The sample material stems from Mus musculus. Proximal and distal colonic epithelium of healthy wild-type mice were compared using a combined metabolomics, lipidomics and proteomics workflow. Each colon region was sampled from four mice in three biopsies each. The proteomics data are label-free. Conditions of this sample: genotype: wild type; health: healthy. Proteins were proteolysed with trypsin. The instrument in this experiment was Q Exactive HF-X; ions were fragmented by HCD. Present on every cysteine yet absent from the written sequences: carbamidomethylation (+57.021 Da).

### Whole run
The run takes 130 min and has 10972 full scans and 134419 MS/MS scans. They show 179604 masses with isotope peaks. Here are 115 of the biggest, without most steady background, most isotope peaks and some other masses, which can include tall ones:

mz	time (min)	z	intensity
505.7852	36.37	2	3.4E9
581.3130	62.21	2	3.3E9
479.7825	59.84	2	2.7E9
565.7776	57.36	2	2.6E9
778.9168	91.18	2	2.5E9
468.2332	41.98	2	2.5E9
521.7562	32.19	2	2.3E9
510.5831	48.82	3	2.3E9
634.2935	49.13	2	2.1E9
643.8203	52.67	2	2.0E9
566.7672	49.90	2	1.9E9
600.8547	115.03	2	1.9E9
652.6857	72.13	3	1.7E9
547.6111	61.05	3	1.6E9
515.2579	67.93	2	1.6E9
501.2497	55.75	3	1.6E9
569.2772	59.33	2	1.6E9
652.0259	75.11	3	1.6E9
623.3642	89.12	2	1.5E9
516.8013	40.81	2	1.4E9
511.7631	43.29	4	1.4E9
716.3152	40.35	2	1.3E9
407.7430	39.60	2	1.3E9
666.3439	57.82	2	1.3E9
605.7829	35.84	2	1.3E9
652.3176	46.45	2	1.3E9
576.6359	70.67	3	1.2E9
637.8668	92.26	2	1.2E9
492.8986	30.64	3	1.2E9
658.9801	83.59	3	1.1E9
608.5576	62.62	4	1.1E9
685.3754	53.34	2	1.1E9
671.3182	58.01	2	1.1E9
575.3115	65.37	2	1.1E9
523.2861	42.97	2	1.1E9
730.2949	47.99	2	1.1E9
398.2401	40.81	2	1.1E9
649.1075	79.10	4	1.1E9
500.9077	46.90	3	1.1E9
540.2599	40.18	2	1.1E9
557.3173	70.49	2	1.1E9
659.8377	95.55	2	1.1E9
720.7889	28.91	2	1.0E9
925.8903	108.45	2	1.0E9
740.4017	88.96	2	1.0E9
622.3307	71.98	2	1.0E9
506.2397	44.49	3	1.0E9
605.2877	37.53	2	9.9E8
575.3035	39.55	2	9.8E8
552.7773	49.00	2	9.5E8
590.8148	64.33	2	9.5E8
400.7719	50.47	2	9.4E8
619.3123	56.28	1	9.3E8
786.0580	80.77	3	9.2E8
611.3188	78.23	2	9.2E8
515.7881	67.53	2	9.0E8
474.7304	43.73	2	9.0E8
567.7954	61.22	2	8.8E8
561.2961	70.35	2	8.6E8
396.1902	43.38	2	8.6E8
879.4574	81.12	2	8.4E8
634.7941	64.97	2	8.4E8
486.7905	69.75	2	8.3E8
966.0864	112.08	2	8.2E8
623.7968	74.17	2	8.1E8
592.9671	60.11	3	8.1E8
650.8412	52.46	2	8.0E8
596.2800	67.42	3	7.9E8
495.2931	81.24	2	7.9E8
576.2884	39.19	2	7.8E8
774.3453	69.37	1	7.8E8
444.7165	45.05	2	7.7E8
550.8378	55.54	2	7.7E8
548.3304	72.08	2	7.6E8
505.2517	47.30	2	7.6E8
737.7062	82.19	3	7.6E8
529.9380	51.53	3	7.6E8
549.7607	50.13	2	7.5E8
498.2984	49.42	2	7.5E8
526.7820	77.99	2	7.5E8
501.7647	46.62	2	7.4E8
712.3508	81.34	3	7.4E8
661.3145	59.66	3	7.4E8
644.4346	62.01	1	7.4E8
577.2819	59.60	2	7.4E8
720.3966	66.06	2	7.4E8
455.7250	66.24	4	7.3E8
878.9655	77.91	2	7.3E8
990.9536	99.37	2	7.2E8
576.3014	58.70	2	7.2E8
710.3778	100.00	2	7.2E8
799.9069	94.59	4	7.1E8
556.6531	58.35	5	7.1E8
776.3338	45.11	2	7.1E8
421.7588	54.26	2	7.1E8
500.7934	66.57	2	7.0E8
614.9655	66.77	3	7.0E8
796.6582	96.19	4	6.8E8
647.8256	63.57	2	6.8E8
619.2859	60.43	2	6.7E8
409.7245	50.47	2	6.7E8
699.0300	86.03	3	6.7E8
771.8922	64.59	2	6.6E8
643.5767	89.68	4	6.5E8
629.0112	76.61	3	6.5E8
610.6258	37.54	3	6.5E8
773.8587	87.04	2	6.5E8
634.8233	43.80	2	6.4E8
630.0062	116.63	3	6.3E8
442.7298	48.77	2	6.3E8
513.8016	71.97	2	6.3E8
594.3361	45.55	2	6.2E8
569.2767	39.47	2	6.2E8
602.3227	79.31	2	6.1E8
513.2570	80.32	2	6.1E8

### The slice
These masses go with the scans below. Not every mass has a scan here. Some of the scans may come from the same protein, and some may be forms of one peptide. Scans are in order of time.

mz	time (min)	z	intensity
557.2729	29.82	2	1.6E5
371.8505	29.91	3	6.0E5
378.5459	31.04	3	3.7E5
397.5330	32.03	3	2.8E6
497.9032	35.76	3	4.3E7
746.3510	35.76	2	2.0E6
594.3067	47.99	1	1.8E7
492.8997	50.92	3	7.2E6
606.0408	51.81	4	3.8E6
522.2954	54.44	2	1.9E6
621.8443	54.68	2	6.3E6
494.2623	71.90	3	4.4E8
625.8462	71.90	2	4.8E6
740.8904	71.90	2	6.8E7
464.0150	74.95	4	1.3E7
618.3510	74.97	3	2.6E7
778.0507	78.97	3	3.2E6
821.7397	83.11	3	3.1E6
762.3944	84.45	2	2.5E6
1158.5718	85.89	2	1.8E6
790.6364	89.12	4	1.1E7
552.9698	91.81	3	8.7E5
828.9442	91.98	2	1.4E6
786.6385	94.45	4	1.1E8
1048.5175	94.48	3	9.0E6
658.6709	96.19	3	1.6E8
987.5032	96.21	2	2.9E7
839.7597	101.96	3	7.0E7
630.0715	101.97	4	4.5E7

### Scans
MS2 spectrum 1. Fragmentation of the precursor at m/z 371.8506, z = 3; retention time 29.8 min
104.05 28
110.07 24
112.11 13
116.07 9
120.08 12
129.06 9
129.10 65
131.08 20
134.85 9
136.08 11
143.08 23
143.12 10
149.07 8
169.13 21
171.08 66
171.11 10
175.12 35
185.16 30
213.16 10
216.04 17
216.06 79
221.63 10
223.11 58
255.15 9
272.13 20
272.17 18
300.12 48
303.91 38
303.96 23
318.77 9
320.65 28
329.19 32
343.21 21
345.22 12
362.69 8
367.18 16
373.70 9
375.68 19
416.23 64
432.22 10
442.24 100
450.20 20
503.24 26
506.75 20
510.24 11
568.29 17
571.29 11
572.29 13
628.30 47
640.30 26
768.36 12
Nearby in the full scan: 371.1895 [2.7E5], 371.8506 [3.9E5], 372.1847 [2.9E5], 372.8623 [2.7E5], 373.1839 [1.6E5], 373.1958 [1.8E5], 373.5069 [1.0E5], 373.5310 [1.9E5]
Candidate peptides:
1. SYKMSTSGPR, probability 99%
Fragment annotation:
  416.23 y_4+
  223.11 a_2+
  175.12 y_1+
  329.19 y_3+
  104.05 immonium M
  272.17 y_2+
  136.08 immonium Y
  510.24 b_4+
  432.22 y_8++
  255.15 y_2-NH3+

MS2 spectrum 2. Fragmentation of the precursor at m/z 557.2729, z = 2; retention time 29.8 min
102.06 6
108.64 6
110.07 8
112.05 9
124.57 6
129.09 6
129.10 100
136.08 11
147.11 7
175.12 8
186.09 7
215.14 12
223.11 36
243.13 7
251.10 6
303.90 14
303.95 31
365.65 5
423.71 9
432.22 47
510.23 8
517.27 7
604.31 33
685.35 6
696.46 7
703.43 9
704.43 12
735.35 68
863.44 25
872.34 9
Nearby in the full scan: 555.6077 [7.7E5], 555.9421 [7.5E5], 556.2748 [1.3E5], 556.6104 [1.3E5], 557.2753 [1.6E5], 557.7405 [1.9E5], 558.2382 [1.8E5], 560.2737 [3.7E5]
The same neutral mass as scan 1, at another charge and at about the same time. Recurring here: scan 1's b_4+, y_1+ and y_8++.
Candidate peptides:
1. SYKMSTSGPR, probability 99%
Fragment annotation:
  735.35 y_7+
  432.22 y_8++
  223.11 a_2+
  604.31 y_6+
  863.44 y_8+
  136.08 immonium Y
  423.71 y_8-NH3++
  510.23 b_4+
  175.12 y_1+
  517.27 y_5+
  251.10 b_2+

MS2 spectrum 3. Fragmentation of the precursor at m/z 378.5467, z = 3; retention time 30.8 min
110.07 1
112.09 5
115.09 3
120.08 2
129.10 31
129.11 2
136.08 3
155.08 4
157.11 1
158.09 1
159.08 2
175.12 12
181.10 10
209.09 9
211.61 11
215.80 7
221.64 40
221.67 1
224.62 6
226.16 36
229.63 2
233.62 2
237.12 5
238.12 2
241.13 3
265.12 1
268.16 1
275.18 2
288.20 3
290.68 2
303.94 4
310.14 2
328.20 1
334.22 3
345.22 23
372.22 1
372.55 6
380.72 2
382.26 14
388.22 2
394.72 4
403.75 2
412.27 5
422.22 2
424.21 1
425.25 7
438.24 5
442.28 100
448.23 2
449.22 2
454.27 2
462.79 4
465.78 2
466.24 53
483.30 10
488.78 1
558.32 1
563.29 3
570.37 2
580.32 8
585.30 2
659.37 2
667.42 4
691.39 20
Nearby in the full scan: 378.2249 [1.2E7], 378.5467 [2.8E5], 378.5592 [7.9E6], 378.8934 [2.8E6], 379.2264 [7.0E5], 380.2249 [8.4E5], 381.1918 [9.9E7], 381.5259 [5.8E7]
Candidate peptides: none found

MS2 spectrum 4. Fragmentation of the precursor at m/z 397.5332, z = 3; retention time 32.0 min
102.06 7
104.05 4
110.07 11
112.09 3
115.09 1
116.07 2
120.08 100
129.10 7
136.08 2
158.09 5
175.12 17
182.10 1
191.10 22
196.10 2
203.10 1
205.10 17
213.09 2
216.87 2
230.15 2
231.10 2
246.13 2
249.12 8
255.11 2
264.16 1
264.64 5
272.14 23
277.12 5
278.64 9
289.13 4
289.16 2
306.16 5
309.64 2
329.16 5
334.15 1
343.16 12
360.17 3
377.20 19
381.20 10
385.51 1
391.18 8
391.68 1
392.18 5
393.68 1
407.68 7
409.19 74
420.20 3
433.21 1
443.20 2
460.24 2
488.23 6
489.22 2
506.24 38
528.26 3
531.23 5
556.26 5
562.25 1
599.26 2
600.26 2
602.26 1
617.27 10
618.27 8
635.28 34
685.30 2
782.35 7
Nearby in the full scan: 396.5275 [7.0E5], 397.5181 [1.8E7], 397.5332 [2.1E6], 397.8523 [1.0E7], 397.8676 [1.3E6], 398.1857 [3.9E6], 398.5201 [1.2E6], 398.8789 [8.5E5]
Candidate peptides:
1. TKTEISE(-18.01)MNR, probability 70%
2. TKTEIS(-18.01)EMNR, probability 20%
The peaks do not settle the modification site.
Fragment annotation for the leading candidate:
  272.14 y_2-NH3+
  377.20 b_7-H2O++
  175.12 y_1+
  618.27 y_5+
  102.06 immonium E
  531.23 y_4+
  158.09 y_1-NH3+
  104.05 immonium M
  420.20 y_3+
  112.09 immonium R-NH3
  289.16 y_2+
  230.15 b_2+
  460.24 b_4+
  600.26 y_5-H2O+
  309.64 y_5++

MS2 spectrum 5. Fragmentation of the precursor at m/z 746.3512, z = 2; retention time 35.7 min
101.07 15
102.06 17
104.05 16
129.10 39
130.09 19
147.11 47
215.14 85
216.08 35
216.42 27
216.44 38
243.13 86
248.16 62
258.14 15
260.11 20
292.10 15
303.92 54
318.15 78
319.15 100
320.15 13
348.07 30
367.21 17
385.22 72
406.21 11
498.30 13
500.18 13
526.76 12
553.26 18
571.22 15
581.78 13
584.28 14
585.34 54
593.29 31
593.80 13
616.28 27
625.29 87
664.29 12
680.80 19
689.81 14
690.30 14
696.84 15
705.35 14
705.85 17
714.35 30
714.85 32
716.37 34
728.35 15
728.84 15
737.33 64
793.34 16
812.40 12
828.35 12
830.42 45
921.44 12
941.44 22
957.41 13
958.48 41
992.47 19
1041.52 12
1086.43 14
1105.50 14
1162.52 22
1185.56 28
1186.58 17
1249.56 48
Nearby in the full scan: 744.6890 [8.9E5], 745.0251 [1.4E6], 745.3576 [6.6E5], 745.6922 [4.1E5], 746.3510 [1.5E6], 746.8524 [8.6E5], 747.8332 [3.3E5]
Candidate peptides:
1. LESGM(+15.99)QNMSIHTK, probability 99%
Fragment annotation:
  625.29 y_11++
  243.13 b_2+
  215.14 a_2+
  385.22 y_3+
  248.16 y_2+
  585.34 y_5+
  1249.56 y_11+
  147.11 y_1+
  830.42 y_7+
  958.48 y_8+
  129.10 y_1-H2O+
  716.37 y_6+
  593.29 y_11-CH4SO++
  714.35 prec-CH4SO++
  1185.56 y_11-CH4SO+
  616.28 y_11-H2O++
  941.44 y_8-NH3+
  1162.52 y_10+
  130.09 y_1-NH3+
  680.80 y_12-H2O++
  553.26 y_9++
  102.06 immonium E
  367.21 y_3-H2O+
  104.05 immonium M
  101.07 immonium Q
  292.10 int SGM(+15.99)
  1105.50 y_9+
  689.81 y_12++
  581.78 y_10++
  498.30 y_4+
  664.29 b_12-H2O++
  812.40 y_7-H2O+

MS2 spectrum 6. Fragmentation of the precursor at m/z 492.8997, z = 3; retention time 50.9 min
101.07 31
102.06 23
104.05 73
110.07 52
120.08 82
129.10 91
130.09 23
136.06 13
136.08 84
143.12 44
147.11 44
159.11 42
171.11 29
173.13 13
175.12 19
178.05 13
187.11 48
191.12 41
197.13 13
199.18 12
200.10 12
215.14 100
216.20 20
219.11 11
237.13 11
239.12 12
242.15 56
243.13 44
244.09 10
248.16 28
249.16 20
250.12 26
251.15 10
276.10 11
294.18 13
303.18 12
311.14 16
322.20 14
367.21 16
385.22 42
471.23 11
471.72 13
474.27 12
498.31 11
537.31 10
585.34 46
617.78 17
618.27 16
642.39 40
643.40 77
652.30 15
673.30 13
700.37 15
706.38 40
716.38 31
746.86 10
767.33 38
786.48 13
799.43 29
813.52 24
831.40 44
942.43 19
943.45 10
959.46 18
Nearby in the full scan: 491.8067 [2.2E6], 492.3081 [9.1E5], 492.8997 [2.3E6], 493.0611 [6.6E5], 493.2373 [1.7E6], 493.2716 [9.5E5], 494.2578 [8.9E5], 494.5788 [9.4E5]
Relative to scan 5, the neutral mass is about 15.01 Da lighter. Shared peaks include that scan's b_2+, y_1+, y_2+, y_3+, y_4+, y_5+ and y_6+. Shifted by that mass, divided by the ion's charge: scan 5's y_11++ to 617.78.
Candidate peptides:
1. LESGMQN(+0.98)MSIHTK, probability 99%
Fragment annotation:
  215.14 a_2+
  129.10 y_1-H2O+
  104.05 immonium M
  110.07 immonium H
  585.34 y_5+
  831.40 y_7+
  243.13 b_2+
  147.11 y_1+
  385.22 y_3+
  101.07 immonium Q
  716.38 y_6+
  248.16 y_2+
  130.09 y_1-NH3+
  102.06 immonium E
  942.43 y_8-NH3+
  959.46 y_8+
  617.78 y_11++
  367.21 y_3-H2O+
  471.72 y_8-NH3++
  673.30 y_12-H2O++
  276.10 int SGM
  498.31 y_4+
  471.23 y_8-H2O++

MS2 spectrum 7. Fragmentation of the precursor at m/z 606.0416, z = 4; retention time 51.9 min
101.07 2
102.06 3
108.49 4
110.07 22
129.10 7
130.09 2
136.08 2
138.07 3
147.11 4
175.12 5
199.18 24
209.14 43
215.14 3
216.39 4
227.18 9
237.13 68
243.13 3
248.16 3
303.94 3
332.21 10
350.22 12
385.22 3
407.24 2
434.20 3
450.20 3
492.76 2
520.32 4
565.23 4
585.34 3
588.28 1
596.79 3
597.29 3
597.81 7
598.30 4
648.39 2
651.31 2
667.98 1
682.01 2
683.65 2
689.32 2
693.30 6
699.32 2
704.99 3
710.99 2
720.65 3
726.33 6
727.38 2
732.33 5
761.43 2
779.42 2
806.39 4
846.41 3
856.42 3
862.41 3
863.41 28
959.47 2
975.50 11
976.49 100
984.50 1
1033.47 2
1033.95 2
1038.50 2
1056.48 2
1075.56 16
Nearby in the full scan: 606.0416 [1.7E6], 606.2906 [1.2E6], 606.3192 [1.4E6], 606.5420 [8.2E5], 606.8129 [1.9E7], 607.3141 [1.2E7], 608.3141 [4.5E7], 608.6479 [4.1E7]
Relative to scan 5, the neutral mass is about 929.45 Da heavier. The peaks in common include that scan's y_1+, y_2+, y_3+ and y_5+.
Candidate peptides:
1. LLEGEESRLESGM(+15.99)QNM(+15.99)SIHTK, probability 90%
Fragment annotation:
  199.18 a_2+
  110.07 immonium H
  227.18 b_2+
  129.10 y_1-H2O+
  732.33 y_19+++
  147.11 y_1+
  385.22 y_3+
  248.16 y_2+
  102.06 immonium E
  846.41 y_7+
  585.34 y_5+
  689.32 y_18+++
  1033.47 y_18++
  130.09 y_1-NH3+
  101.07 immonium Q
Likely interfering peptide: HVIGLQMGSNR, charge 2, m/z 606.32; its peaks: y_1+ 175.12, b_2+ 237.13, b_3+ 350.22, b_4+ 407.24, b_5+ 520.32, b_7+ 779.42, y_9+ 975.50

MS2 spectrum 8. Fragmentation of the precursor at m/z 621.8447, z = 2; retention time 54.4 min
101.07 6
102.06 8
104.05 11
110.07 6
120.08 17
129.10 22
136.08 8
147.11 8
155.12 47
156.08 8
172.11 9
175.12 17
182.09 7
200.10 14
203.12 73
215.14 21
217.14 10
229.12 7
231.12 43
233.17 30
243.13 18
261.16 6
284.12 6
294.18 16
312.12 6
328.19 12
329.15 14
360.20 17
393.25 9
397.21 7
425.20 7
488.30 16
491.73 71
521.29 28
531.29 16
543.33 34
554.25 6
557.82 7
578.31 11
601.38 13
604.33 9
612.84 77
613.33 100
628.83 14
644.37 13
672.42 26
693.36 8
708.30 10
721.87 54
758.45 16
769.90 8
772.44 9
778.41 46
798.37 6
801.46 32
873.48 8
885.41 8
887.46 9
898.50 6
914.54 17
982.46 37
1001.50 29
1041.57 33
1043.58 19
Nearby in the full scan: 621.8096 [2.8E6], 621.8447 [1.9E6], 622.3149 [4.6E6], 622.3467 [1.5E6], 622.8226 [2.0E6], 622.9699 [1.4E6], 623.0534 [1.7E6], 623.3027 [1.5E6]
Candidate peptides:
1. QAEIEALKGQR, probability 99%
Fragment annotation:
  613.33 prec-NH3++
  612.84 prec-H2O++
  801.46 y_7+
  672.42 y_6+
  1043.58 y_9+
  914.54 y_8+
  360.20 y_3+
  175.12 y_1+
  488.30 y_4+
  329.15 b_3+
  200.10 b_2+
  601.38 y_5+
  172.11 a_2+
  102.06 immonium E
  557.82 y_10++
  425.20 b_4-NH3+
  182.09 b_2-H2O+
  101.07 a_1+
  554.25 b_5-NH3+
  312.12 b_3-NH3+

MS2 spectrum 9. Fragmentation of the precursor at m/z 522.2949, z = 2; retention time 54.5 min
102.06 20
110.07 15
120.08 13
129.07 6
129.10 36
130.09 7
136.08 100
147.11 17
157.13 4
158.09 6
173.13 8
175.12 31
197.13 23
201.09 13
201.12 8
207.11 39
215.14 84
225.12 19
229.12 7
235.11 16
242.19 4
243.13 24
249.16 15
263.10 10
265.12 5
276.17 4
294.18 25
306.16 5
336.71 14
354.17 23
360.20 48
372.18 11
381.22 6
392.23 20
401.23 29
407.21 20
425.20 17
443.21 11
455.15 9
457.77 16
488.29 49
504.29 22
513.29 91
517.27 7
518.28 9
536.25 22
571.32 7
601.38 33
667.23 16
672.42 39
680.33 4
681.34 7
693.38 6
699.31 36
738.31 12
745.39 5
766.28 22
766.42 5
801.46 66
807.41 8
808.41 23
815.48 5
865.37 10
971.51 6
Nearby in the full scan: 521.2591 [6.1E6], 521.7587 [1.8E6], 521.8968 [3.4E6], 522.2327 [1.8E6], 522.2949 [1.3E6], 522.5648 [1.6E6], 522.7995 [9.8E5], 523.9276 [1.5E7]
Against scan 8, the neutral mass is about 199.10 Da lighter. Shared peaks include scan 8's y_1+, y_3+, y_4+, y_5+, y_6+ and y_7+.
Candidate peptides:
1. EIEALKGQR, probability 99%
Fragment annotation:
  513.29 prec-H2O++
  215.14 a_2+
  801.46 y_7+
  488.29 y_4+
  360.20 y_3+
  672.42 y_6+
  601.38 y_5+
  175.12 y_1+
  401.23 y_7++
  243.13 b_2+
  354.17 b_3-H2O+
  392.23 y_7-H2O++
  102.06 a_1+
  225.12 b_2-H2O+
  425.20 b_4-H2O+
  457.77 y_8++
  336.71 y_6++
  201.09 int EA
  372.18 b_3+
  443.21 b_4+
  158.09 y_1-NH3+
  242.19 int LK

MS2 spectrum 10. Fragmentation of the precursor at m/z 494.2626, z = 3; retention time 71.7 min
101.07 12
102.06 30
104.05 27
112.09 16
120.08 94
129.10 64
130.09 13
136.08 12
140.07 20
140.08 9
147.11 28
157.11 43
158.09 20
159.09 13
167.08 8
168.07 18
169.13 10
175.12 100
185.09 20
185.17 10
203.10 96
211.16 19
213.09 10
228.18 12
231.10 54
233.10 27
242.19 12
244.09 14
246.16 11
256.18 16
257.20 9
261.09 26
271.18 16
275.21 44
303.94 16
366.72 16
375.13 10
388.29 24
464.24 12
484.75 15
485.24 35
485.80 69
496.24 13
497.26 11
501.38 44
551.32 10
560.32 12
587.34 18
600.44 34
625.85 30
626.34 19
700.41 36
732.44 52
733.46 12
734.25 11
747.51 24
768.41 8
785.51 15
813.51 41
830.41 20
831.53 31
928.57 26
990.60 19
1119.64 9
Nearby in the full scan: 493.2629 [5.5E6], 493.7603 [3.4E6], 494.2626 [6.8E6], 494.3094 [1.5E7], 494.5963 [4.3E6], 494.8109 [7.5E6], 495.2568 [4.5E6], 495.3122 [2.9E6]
Candidate peptides:
1. TEMENEFVLIKK, probability 99%
Fragment annotation:
  203.10 a_2+
  120.08 immonium F
  129.10 y_1-H2O+
  231.10 b_2+
  501.38 y_4+
  275.21 y_2+
  600.44 y_5+
  102.06 immonium E
  625.85 y_10++
  147.11 y_1+
  104.05 immonium M
  388.29 y_3+
  747.51 y_6+
  990.60 y_8+
  130.09 y_1-NH3+
  560.32 y_9++
  375.13 int MEN
  551.32 y_9-H2O++
  213.09 b_2-H2O+
  257.20 y_2-H2O+
  1119.64 y_9+

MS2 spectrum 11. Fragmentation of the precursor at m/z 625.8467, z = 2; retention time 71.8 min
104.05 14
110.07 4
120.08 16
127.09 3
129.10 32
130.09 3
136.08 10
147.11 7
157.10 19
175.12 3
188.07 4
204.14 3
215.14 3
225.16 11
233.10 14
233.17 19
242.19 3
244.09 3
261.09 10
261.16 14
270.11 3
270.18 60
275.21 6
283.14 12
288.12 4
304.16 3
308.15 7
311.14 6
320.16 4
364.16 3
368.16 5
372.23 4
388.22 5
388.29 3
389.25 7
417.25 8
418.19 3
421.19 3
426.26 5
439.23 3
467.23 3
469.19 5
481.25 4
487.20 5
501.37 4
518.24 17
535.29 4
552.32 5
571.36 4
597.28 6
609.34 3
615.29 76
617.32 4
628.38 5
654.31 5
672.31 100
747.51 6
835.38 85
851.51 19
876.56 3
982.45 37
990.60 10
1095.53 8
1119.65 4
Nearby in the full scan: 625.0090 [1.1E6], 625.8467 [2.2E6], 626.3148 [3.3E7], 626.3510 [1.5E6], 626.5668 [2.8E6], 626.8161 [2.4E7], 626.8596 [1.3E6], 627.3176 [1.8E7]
Relative to scan 10, this peptide measures about 230.09 Da lighter. The two peak together, so the shorter may have broken off the longer in the ion source. Shared peaks include scan 10's y_1+, y_2+, y_3+, y_4+, y_6+, y_8+ and y_9+.
Candidate peptides:
1. MENEFVLIKK, probability 90%
Fragment annotation:
  129.10 y_1-H2O+
  120.08 immonium F
  233.10 a_2+
  104.05 immonium M
  990.60 y_8+
  261.09 b_2+
  147.11 y_1+
  275.21 y_2+
  747.51 y_6+
  1119.65 y_9+
  501.37 y_4+
  876.56 y_7+
  388.29 y_3+
  130.09 y_1-NH3+

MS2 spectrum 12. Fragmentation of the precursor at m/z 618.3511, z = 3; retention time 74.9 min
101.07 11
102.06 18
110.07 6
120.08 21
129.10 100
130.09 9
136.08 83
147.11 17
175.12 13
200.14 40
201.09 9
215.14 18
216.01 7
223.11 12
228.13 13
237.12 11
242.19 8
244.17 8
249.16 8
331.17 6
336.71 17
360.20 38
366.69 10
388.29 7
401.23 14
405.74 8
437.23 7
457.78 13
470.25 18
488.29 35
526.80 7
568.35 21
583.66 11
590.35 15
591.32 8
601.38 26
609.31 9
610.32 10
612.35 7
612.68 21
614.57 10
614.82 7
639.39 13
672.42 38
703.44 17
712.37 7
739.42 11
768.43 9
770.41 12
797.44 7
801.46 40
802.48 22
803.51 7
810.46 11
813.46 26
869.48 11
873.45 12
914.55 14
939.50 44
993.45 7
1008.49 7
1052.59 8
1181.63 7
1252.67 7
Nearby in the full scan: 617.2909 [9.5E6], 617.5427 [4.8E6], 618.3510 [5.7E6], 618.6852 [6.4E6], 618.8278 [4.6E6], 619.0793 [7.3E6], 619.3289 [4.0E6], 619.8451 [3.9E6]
Compared with scan 8, the neutral mass is about 610.36 Da heavier. The peaks in common include that scan's y_1+, y_3+, y_4+, y_5+, y_6+, y_7+ and y_8+. Moved by the same mass: that scan's b_2+ to 810.46 (b_7+ here), b_3+ to 939.50 (b_8+ here).
Candidate peptides:
1. NINRLQAEIEALKGQR, probability 99%
Fragment annotation:
  939.50 b_8+
  200.14 a_2+
  801.46 y_7+
  672.42 y_6+
  360.20 y_3+
  488.29 y_4+
  813.46 y_14++
  601.38 y_5+
  612.68 prec-NH3+++
  470.25 b_8++
  102.06 immonium E
  336.71 y_6++
  914.55 y_8+
  401.23 y_7++
  228.13 b_2+
  457.78 y_8++
  175.12 y_1+
  810.46 b_7+
  101.07 immonium Q
  739.42 b_6+
  201.09 int AE
  591.32 b_10++
  242.19 int LK
  1052.59 b_9+
  405.74 b_7++
  612.35 prec-H2O+++
  1181.63 b_10+
  1252.67 b_11+
  526.80 b_9++

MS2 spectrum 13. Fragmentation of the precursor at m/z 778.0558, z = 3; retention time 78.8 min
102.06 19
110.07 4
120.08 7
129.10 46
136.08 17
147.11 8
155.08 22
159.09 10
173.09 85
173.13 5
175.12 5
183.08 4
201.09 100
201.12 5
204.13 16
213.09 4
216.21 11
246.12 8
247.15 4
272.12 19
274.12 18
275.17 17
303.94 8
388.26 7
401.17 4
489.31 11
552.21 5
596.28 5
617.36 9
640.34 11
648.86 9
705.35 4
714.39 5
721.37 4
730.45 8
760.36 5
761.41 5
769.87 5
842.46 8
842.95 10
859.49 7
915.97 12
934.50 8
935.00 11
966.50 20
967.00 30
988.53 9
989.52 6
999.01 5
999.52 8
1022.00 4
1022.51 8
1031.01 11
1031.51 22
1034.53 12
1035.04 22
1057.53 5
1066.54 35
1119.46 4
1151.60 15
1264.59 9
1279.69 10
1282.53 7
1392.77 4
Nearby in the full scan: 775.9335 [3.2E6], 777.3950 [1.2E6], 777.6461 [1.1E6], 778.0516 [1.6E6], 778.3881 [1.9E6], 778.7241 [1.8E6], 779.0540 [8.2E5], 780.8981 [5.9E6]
Candidate peptides:
1. AEAETM(+15.99)YQIKYEELQTLAGK, probability 99%
Fragment annotation:
  201.09 b_2+
  173.09 a_2+
  129.10 y_1-H2O+
  1066.54 y_18++
  967.00 y_16++ iso1
  1031.51 y_17++ iso1
  1035.04 y_18-CH4SO++ iso1
  966.50 y_16++
  272.12 b_3+
  102.06 immonium E
  275.17 y_3+
  136.08 immonium Y
  204.13 y_2+
  1151.60 y_10+
  915.97 y_15++
  1034.53 y_18-CH4SO++
  489.31 y_5+
  935.00 y_16-CH4SO++ iso1
  1031.01 y_17++
  1279.69 y_11+
  988.53 y_9+
  617.36 y_6+
  147.11 y_1+
  842.46 y_14++
  730.45 y_7+
  934.50 y_16-CH4SO++
  999.52 y_17-CH4SO++ iso1
  1022.51 y_17-NH3++
  859.49 y_8+
  388.26 y_4+
  1057.53 y_18-H2O++
  999.01 y_17-CH4SO++
  183.08 b_2-H2O+
  1392.77 y_12+
  401.17 b_4+

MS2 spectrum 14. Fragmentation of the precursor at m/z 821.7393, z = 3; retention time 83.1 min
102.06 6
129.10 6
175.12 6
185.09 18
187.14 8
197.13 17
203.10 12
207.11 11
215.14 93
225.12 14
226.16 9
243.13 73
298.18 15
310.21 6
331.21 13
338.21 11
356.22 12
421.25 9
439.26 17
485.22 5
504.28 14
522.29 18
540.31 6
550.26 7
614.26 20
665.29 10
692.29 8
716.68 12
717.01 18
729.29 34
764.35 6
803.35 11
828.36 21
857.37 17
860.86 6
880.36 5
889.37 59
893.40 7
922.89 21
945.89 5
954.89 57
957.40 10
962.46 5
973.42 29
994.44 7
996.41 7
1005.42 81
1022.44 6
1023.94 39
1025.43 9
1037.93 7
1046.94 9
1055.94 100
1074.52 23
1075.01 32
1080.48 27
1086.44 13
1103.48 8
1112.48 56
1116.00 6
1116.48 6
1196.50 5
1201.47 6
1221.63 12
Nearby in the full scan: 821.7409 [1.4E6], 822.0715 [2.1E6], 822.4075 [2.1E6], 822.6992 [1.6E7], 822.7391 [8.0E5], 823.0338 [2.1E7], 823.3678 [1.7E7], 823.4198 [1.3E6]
Candidate peptides:
1. TTLPQDCSNPKPIFSSPFN(+0.98)GVR, probability 55%
2. other, probability 45%
Fragment annotation:
  1075.01 y_19++ iso1
  1074.52 y_19++
  717.01 y_19+++ iso1
  185.09 b_2-H2O+
  298.18 b_3-H2O+
  331.21 y_3+
  203.10 b_2+
  1221.63 y_11+
  716.68 y_19+++
  175.12 y_1+

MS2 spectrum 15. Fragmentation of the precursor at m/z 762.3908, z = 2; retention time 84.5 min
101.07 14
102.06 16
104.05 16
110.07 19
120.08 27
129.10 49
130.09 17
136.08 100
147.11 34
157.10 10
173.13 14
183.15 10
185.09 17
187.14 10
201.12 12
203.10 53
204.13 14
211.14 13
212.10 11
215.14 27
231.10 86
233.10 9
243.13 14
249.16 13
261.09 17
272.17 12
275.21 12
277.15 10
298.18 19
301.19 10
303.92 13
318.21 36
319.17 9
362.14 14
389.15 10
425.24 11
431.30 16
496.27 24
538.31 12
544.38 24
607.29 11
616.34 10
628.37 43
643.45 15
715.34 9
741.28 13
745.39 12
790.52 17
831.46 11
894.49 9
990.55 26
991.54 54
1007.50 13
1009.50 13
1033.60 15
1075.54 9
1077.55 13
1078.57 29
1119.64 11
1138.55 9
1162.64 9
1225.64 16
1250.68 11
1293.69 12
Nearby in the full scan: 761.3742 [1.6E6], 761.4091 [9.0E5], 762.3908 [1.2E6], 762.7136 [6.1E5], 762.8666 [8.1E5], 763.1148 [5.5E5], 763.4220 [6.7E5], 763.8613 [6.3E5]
Relative to scan 10, this peptide measures about 43.00 Da heavier. The peaks in common include scan 10's b_2+ and y_1+. Moved by the same mass: that scan's y_2+ to 318.21, y_3+ to 431.30, y_4+ to 544.38, y_5+ to 643.45, y_6+ to 790.52.
Candidate peptides:
1. TEMENEFVLIK(+43.01)K, probability 90%
Fragment annotation:
  231.10 b_2+
  203.10 a_2+
  129.10 y_1-H2O+
  318.21 y_2+
  147.11 y_1+
  120.08 immonium F
  544.38 y_4+
  130.09 y_1-NH3+
  790.52 y_6+
  431.30 y_3+
  102.06 immonium E
  104.05 immonium M
  643.45 y_5+
  1033.60 y_8+
  362.14 b_3+
  1293.69 y_10+
  301.19 y_2-NH3+
  1162.64 y_9+

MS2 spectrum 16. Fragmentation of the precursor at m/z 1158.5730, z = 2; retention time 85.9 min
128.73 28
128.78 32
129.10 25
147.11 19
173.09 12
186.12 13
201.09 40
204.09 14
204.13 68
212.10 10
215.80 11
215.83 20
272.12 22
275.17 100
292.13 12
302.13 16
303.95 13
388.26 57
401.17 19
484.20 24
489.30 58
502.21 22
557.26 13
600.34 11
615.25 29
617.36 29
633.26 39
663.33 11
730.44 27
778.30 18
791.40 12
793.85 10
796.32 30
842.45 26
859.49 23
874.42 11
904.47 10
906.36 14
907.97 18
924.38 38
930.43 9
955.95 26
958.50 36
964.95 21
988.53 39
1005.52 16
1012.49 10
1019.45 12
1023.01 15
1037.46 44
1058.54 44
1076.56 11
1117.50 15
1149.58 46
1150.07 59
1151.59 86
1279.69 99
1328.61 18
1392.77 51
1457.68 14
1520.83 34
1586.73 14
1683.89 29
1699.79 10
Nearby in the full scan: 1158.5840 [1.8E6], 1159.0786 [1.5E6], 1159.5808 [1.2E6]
Compared with scan 13, the neutral mass is about 16.01 Da lighter. Shared peaks include that scan's y_6+, y_7+, y_8+, y_9+, y_10+, y_11+, y_12+ and y_14++. Shifted by that mass, divided by the ion's charge: that scan's y_15++ to 907.97, y_16++ to 958.50, y_17++ to 1023.01, y_18++ to 1058.54.
Candidate peptides:
1. AEAETMYQIKYEELQTLAGK, probability 99%
Fragment annotation:
  275.17 y_3+
  1279.69 y_11+
  1151.59 y_10+
  204.13 y_2+
  1150.07 prec-NH3++
  489.30 y_5+
  388.26 y_4+
  1392.77 y_12+
  1037.46 b_9+
  1058.54 y_18++
  201.09 b_2+
  633.26 b_6+
  988.53 y_9+
  924.38 b_8+
  958.50 y_16++
  1520.83 y_13+
  796.32 b_7+
  615.25 b_6-H2O+
  617.36 y_6+
  1683.89 y_14+
  730.44 y_7+
  842.45 y_14++
  955.95 b_16-H2O++
  129.10 y_1-H2O+
  484.20 b_5-H2O+
  859.49 y_8+
  272.12 b_3+
  502.21 b_5+
  964.95 b_16++
  401.17 b_4+
  147.11 y_1+
  778.30 b_7-H2O+
  1328.61 b_11+
  907.97 y_15++
  302.13 int AET
  1023.01 y_17++
  906.36 b_8-H2O+
  186.12 y_2-H2O+
  173.09 a_2+
  292.13 int YQ
  1019.45 b_9-H2O+
  600.34 y_6-NH3+
  1012.49 b_17-H2O++
  1699.79 b_14+
  793.85 b_13++

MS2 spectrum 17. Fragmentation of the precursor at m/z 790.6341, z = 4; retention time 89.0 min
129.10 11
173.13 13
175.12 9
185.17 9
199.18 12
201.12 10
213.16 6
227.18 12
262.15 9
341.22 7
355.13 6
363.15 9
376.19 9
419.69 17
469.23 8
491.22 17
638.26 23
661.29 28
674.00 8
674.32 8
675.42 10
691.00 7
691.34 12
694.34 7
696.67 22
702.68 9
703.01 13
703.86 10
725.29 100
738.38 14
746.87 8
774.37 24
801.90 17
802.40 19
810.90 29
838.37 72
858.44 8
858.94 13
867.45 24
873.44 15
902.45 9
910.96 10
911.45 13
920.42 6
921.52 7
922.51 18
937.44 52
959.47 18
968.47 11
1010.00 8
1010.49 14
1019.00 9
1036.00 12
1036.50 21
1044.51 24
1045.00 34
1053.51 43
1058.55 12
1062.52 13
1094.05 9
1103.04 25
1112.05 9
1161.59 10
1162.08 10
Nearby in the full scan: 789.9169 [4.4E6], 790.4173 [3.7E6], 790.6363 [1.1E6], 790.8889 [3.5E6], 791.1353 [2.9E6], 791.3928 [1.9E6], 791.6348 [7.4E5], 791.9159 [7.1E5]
Candidate peptides:
1. QIHEEEIRELQSQISDTSVVLSM(+15.99)DNSR, probability 99%
Fragment annotation:
  725.29 y_6+
  838.37 y_7+
  937.44 y_8+
  1053.51 b_18-H2O++
  810.90 b_13++
  661.29 y_6-CH4SO+
  1103.04 b_19-H2O++
  774.37 y_7-CH4SO+
  867.45 b_14++
  638.26 y_5+
  802.40 b_13-NH3++
  959.47 b_16-H2O++
  491.22 y_4+
  419.69 y_7++
  801.90 b_13-H2O++
  873.44 y_8-CH4SO+
  1010.49 b_17-NH3++
  1062.52 b_18++
  173.13 int IS-CO
  858.94 b_14-NH3++
  968.47 b_16++
  201.12 int IS
  910.96 b_15++
  902.45 b_15-NH3++
  1019.00 b_17++
  185.17 int VL-CO
  1112.05 b_19++
  363.15 y_6++
  376.19 y_3+
  262.15 y_2+
  175.12 y_1+
  858.44 b_14-H2O++
  746.87 b_12++
  469.23 y_8++
  1010.00 b_17-H2O++
  213.16 int VL
  920.42 y_8-NH3+

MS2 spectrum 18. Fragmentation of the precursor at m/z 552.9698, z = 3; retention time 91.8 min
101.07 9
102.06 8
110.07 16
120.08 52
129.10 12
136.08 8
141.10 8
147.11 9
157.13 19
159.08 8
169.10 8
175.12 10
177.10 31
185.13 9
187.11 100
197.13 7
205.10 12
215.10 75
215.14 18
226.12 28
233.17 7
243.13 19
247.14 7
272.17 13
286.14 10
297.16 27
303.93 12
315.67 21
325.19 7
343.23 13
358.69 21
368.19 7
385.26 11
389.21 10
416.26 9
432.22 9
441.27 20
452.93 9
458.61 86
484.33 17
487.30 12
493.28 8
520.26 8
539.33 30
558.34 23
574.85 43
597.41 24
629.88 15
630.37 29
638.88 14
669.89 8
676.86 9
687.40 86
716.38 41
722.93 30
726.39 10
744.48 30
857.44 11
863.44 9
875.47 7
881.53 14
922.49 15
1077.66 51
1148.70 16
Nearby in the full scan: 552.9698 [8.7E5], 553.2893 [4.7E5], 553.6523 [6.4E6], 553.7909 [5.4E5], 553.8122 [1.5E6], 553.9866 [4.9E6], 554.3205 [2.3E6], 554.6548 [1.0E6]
Candidate peptides:
1. DAQTKLAELEAALQR, probability 90%
Fragment annotation:
  558.34 y_5+
  487.30 y_4+
  857.44 b_8+
  175.12 y_1+
  416.26 y_3+
  101.07 immonium Q
  102.06 immonium E
  159.08 a_2+
Likely interfering peptide: DVAPQAPVHFLVIPR, charge 3, m/z 553.65; its peaks: b_2+ 215.10, y_2+ 272.17, b_3+ 286.14, y_3+ 385.26, y_4+ 484.33, y_5+ 597.41, y_6+ 744.48, y_7+ 881.53, y_9+ 1077.66, y_10+ 1148.70

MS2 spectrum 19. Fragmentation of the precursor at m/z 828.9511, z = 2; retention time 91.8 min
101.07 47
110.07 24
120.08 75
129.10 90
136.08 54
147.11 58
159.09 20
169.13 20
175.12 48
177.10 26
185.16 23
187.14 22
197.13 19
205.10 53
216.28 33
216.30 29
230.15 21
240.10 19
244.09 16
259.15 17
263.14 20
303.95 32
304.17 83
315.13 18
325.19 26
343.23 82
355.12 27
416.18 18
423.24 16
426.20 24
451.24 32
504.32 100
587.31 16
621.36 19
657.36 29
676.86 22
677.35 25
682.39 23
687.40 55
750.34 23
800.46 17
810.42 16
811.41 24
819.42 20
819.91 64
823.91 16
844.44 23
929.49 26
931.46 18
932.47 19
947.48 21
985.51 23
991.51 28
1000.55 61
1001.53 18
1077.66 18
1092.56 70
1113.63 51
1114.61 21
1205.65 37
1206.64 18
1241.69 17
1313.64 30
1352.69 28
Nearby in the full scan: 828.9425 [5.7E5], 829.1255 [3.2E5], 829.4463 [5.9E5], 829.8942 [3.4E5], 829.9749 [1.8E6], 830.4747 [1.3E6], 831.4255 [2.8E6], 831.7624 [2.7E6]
Candidate peptides:
1. DAQTKLAELEAALQR, probability 90%
Fragment annotation:
  1000.55 y_9+
  1113.63 y_10+
  175.12 y_1+
  101.07 immonium Q
  657.36 b_6+
  929.49 y_8+
  621.36 y_11++
  315.13 b_3+
  416.18 b_4+
  800.46 y_7+

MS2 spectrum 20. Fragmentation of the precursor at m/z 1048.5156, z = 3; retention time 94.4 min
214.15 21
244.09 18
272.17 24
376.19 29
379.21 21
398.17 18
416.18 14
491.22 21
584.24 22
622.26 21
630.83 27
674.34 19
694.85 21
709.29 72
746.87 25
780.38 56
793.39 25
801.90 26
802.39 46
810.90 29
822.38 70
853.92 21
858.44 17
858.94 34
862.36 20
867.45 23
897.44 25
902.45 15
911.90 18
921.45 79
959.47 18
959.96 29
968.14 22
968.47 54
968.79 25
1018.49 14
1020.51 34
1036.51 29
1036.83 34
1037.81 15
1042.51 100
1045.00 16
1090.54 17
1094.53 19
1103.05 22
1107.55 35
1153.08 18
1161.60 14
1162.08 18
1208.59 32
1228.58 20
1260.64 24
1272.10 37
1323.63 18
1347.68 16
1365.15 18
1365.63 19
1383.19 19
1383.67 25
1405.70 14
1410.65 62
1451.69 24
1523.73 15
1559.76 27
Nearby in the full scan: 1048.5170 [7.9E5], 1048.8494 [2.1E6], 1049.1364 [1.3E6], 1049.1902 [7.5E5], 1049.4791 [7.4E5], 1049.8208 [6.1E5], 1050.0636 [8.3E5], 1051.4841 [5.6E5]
Compared with scan 17, this peptide measures about 15.98 Da lighter. The peaks in common include scan 17's b_12++, b_13++, b_14++, b_16++, y_3+ and y_4+. Moved by the same mass: that scan's y_5+ to 622.26, y_6+ to 709.29, y_7+ to 822.38, y_8+ to 921.45.
Candidate peptides:
1. QIHEEEIRELQSQISDTSVVLSMDNSR, probability 99%
Fragment annotation:
  1042.51 prec-H2O+++
  921.45 y_8+
  709.29 y_6+
  822.38 y_7+
  1410.65 y_13+
  968.47 b_16++
  802.39 b_13-NH3++
  1107.55 y_10+
  1020.51 y_9+
  858.94 b_14-NH3++
  1208.59 y_11+
  810.90 b_13++
  376.19 y_3+
  959.96 b_16-NH3++
  801.90 b_13-H2O++
  746.87 b_12++
  1451.69 y_25++
  1260.64 b_10-NH3+
  867.45 b_14++
  1103.05 b_19-H2O++
  214.15 a_2+
  694.85 b_11-NH3++
  491.22 y_4+
  379.21 b_3+
  622.26 y_5+
  1383.19 y_24++
  959.47 b_16-H2O++
  1323.63 y_12+
  1153.08 b_20-NH3++
  1090.54 y_10-NH3+
  858.44 b_14-H2O++
  1523.73 y_14+
  902.45 b_15-NH3++
  1405.70 b_11+
  1161.60 b_20++
  1018.49 b_8-NH3+

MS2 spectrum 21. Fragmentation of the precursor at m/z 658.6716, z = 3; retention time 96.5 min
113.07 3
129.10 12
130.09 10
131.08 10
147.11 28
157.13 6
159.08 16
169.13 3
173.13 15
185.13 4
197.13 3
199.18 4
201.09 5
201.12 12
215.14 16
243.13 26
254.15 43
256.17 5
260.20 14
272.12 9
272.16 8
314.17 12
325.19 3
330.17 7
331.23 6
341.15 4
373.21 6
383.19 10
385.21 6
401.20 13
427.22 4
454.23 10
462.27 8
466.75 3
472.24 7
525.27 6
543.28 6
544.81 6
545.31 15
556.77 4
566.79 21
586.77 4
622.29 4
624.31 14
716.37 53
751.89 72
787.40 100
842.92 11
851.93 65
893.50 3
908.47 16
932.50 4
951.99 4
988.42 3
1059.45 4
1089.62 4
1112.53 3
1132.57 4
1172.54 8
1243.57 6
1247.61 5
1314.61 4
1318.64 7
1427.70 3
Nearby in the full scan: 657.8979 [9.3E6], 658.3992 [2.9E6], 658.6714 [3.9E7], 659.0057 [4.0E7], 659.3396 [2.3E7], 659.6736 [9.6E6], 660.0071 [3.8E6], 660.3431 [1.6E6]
Candidate peptides:
1. ASLEAAIADAEQRGEMAIK, probability 99%
Fragment annotation:
  787.40 y_15++
  751.89 y_14++
  851.93 y_16++
  716.37 y_13++
  254.15 b_3-H2O+
  147.11 y_1+
  243.13 int LE
  566.79 y_10++
  908.47 y_17++
  159.08 b_2+
  215.14 int LE-CO
  173.13 int SL-CO
  624.31 y_11++
  260.20 y_2+
  401.20 b_4+
  129.10 y_1-H2O+
  314.17 int LEA
  201.12 int SL
  842.92 y_16-H2O++
  454.23 b_5-H2O+
  131.08 a_2+
  130.09 y_1-NH3+
  383.19 b_4-H2O+
  272.12 int EAA
  462.27 y_4+
  272.16 b_3+
  472.24 b_5+
  330.17 int SLE
  1318.64 y_12+
  543.28 b_6+
  373.21 a_4+
  385.21 int LEAA
  331.23 y_3+
  157.13 int AI-CO
  525.27 b_6-H2O+
  201.09 int EA
  256.17 int AAI
  1247.61 y_11+
  951.99 y_18++
  185.13 int AI
  1132.57 y_10+
  932.50 y_8+
  466.75 y_8++

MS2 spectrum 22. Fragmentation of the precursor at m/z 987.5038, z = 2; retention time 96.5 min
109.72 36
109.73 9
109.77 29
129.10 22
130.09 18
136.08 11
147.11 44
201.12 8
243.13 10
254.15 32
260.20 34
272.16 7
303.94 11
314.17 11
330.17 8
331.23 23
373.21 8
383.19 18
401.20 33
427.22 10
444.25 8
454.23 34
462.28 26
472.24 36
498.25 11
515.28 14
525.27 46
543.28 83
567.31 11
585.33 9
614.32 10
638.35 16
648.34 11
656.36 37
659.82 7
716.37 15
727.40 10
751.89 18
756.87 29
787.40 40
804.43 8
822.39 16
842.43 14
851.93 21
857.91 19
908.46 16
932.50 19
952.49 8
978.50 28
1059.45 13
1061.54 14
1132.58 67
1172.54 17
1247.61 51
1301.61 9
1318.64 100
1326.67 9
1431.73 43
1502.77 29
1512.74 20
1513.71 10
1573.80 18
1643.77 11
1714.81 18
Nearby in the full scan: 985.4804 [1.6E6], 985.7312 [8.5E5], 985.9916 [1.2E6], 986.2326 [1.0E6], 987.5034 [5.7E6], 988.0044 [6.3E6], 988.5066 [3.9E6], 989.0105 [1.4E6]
The same neutral mass as scan 21, at another charge and at about the same time. Recurring here: that scan's y_10+, y_11+, y_12+, y_13++, y_14++, y_15++, y_16++ and y_17++.
Candidate peptides:
1. ASLEAAIADAEQRGEMAIK, probability 99%
Fragment annotation:
  1318.64 y_12+
  543.28 b_6+
  1132.58 y_10+
  1247.61 y_11+
  525.27 b_6-H2O+
  147.11 y_1+
  1431.73 y_13+
  787.40 y_15++
  656.36 b_7+
  472.24 b_5+
  260.20 y_2+
  454.23 b_5-H2O+
  401.20 b_4+
  254.15 b_3-H2O+
  756.87 b_15++
  1502.77 y_14+
  978.50 prec-H2O++
  462.28 y_4+
  331.23 y_3+
  129.10 y_1-H2O+
  851.93 y_16++
  1512.74 b_15+
  932.50 y_8+
  857.91 b_17++
  751.89 y_14++
  383.19 b_4-H2O+
  130.09 y_1-NH3+
  1573.80 y_15+
  1714.81 b_17+
  638.35 b_7-H2O+
  822.39 b_16++
  908.46 y_17++
  716.37 y_13++
  1061.54 y_9+
  842.43 b_9+
  515.28 a_6+
  314.17 int LEA
  648.34 y_6+
  1643.77 b_16+
  243.13 int LE
  727.40 b_8+
  1301.61 y_12-NH3+
  1326.67 b_13+
  373.21 a_4+
  330.17 int SLE
  444.25 a_5+
  201.12 int SL
  272.16 b_3+
  659.82 y_12++

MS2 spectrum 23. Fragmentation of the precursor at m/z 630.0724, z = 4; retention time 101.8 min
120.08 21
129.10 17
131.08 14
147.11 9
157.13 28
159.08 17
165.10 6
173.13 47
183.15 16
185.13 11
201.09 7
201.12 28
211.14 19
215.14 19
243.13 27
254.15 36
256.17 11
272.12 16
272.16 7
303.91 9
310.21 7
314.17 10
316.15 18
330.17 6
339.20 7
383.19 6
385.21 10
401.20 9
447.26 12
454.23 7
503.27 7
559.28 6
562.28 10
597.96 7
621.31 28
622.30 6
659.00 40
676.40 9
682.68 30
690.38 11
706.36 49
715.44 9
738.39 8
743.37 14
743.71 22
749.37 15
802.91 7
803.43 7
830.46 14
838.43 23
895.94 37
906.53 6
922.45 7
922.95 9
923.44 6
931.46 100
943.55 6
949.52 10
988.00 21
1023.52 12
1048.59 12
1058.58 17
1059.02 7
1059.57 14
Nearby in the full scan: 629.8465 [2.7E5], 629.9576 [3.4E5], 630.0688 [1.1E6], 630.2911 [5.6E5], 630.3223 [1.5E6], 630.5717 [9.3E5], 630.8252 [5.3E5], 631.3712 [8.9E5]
Compared with scan 22, this peptide measures about 543.27 Da heavier. Shared peaks include that scan's b_3+, b_4+ and y_1+. Shifted by that mass, divided by the ion's charge: scan 22's y_12++ to 931.46 (y_17++ here), y_13++ to 988.00 (y_18++ here), y_14++ to 1023.52 (y_19++ here).
Candidate peptides:
1. ASLEAAIADAEQRGEMAIKDAQTK, probability 99%
Fragment annotation:
  931.46 y_17++
  706.36 y_20+++
  659.00 y_18+++
  895.94 y_16++
  254.15 b_3-H2O+
  682.68 y_19+++
  157.13 int AI-CO
  621.31 y_17+++
  243.13 int LE
  838.43 y_15++
  988.00 y_18++
  215.14 int LE-CO
  129.10 y_1-H2O+
  159.08 b_2+
  272.12 int EAA
  749.37 y_21+++
  131.08 a_2+
  447.26 y_4+
  1023.52 y_19++
  690.38 y_6+
  185.13 int AI
  256.17 int AAI
  385.21 int LEAA
  562.28 y_5+
  314.17 int LEA
  922.95 y_17-NH3++
  147.11 y_1+
  401.20 b_4+
  738.39 y_13++
  503.27 y_9++
  922.45 y_17-H2O++
  272.16 b_3+
  802.91 y_14++
  454.23 b_5-H2O+
  383.19 b_4-H2O+
  559.28 y_15+++
  330.17 int SLE
Likely interfering peptide: SLDLDGIIADVK, charge 2, m/z 629.85; its peaks: b_2+ 201.12, b_3+ 316.15, y_7+ 715.44, y_8+ 830.46, y_9+ 943.55, y_10+ 1058.58

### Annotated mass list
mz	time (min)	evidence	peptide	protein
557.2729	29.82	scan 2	SYKMSTSGPR	Krt8 (or a close relative)
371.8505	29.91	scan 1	SYKMSTSGPR	Krt8 (or a close relative)
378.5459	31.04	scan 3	unassigned	-
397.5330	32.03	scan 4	TKTEISE(-18.01)MNR (site uncertain)	Krt8 (or a close relative)
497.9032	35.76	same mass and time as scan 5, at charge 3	LESGM(+15.99)QNMSIHTK	Krt8 (or a close relative)
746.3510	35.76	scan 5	LESGM(+15.99)QNMSIHTK	Krt8 (or a close relative)
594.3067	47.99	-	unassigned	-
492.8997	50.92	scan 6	LESGMQN(+0.98)MSIHTK	Krt8 (or a close relative)
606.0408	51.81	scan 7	LLEGEESRLESGM(+15.99)QNM(+15.99)SIHTK	Krt8 (or a close relative)
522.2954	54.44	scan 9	EIEALKGQR	Krt8 (or a close relative)
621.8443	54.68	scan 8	QAEIEALKGQR	Krt8 (or a close relative)
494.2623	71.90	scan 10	TEMENEFVLIKK	Krt8 (or a close relative)
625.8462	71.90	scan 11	MENEFVLIKK	Krt8 (or a close relative)
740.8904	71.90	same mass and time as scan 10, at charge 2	TEMENEFVLIKK	Krt8 (or a close relative)
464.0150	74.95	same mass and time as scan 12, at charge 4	NINRLQAEIEALKGQR	Krt8 (or a close relative)
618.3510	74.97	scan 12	NINRLQAEIEALKGQR	Krt8 (or a close relative)
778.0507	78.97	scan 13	AEAETM(+15.99)YQIKYEELQTLAGK	Krt8 (or a close relative)
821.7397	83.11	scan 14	TTLPQDCSNPKPIFSSPFN(+0.98)GVR (uncertain)	Glb1, if the peptide is right
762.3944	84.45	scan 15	TEMENEFVLIK(+43.01)K	Krt8 (or a close relative)
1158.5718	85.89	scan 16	AEAETMYQIKYEELQTLAGK	Krt8 (or a close relative)
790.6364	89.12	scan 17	QIHEEEIRELQSQISDTSVVLSM(+15.99)DNSR	Krt8 (or a close relative)
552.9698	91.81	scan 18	DAQTKLAELEAALQR	Krt8 (or a close relative)
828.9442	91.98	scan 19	DAQTKLAELEAALQR	Krt8 (or a close relative)
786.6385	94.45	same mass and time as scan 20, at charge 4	QIHEEEIRELQSQISDTSVVLSMDNSR	Krt8 (or a close relative)
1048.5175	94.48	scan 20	QIHEEEIRELQSQISDTSVVLSMDNSR	Krt8 (or a close relative)
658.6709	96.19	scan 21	ASLEAAIADAEQRGEMAIK	Krt8 (or a close relative)
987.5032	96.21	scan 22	ASLEAAIADAEQRGEMAIK	Krt8 (or a close relative)
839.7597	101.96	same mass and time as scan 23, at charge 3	ASLEAAIADAEQRGEMAIKDAQTK	Krt8 (or a close relative)
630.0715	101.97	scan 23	ASLEAAIADAEQRGEMAIKDAQTK	Krt8 (or a close relative)

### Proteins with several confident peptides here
- Scans 1, 2, 4, 5, 6, 7, 8, 9, 10, 11, 12, 13, 15, 16, 17, 18, 19, 20, 21, 22 and 23: 14 peptides of Keratin, type II cytoskeletal 8 (Krt8, P11679). These scans cover residues 9-18, 193-204, 232-258, 282-301, 309-368 and 400-420 of its 490 residues.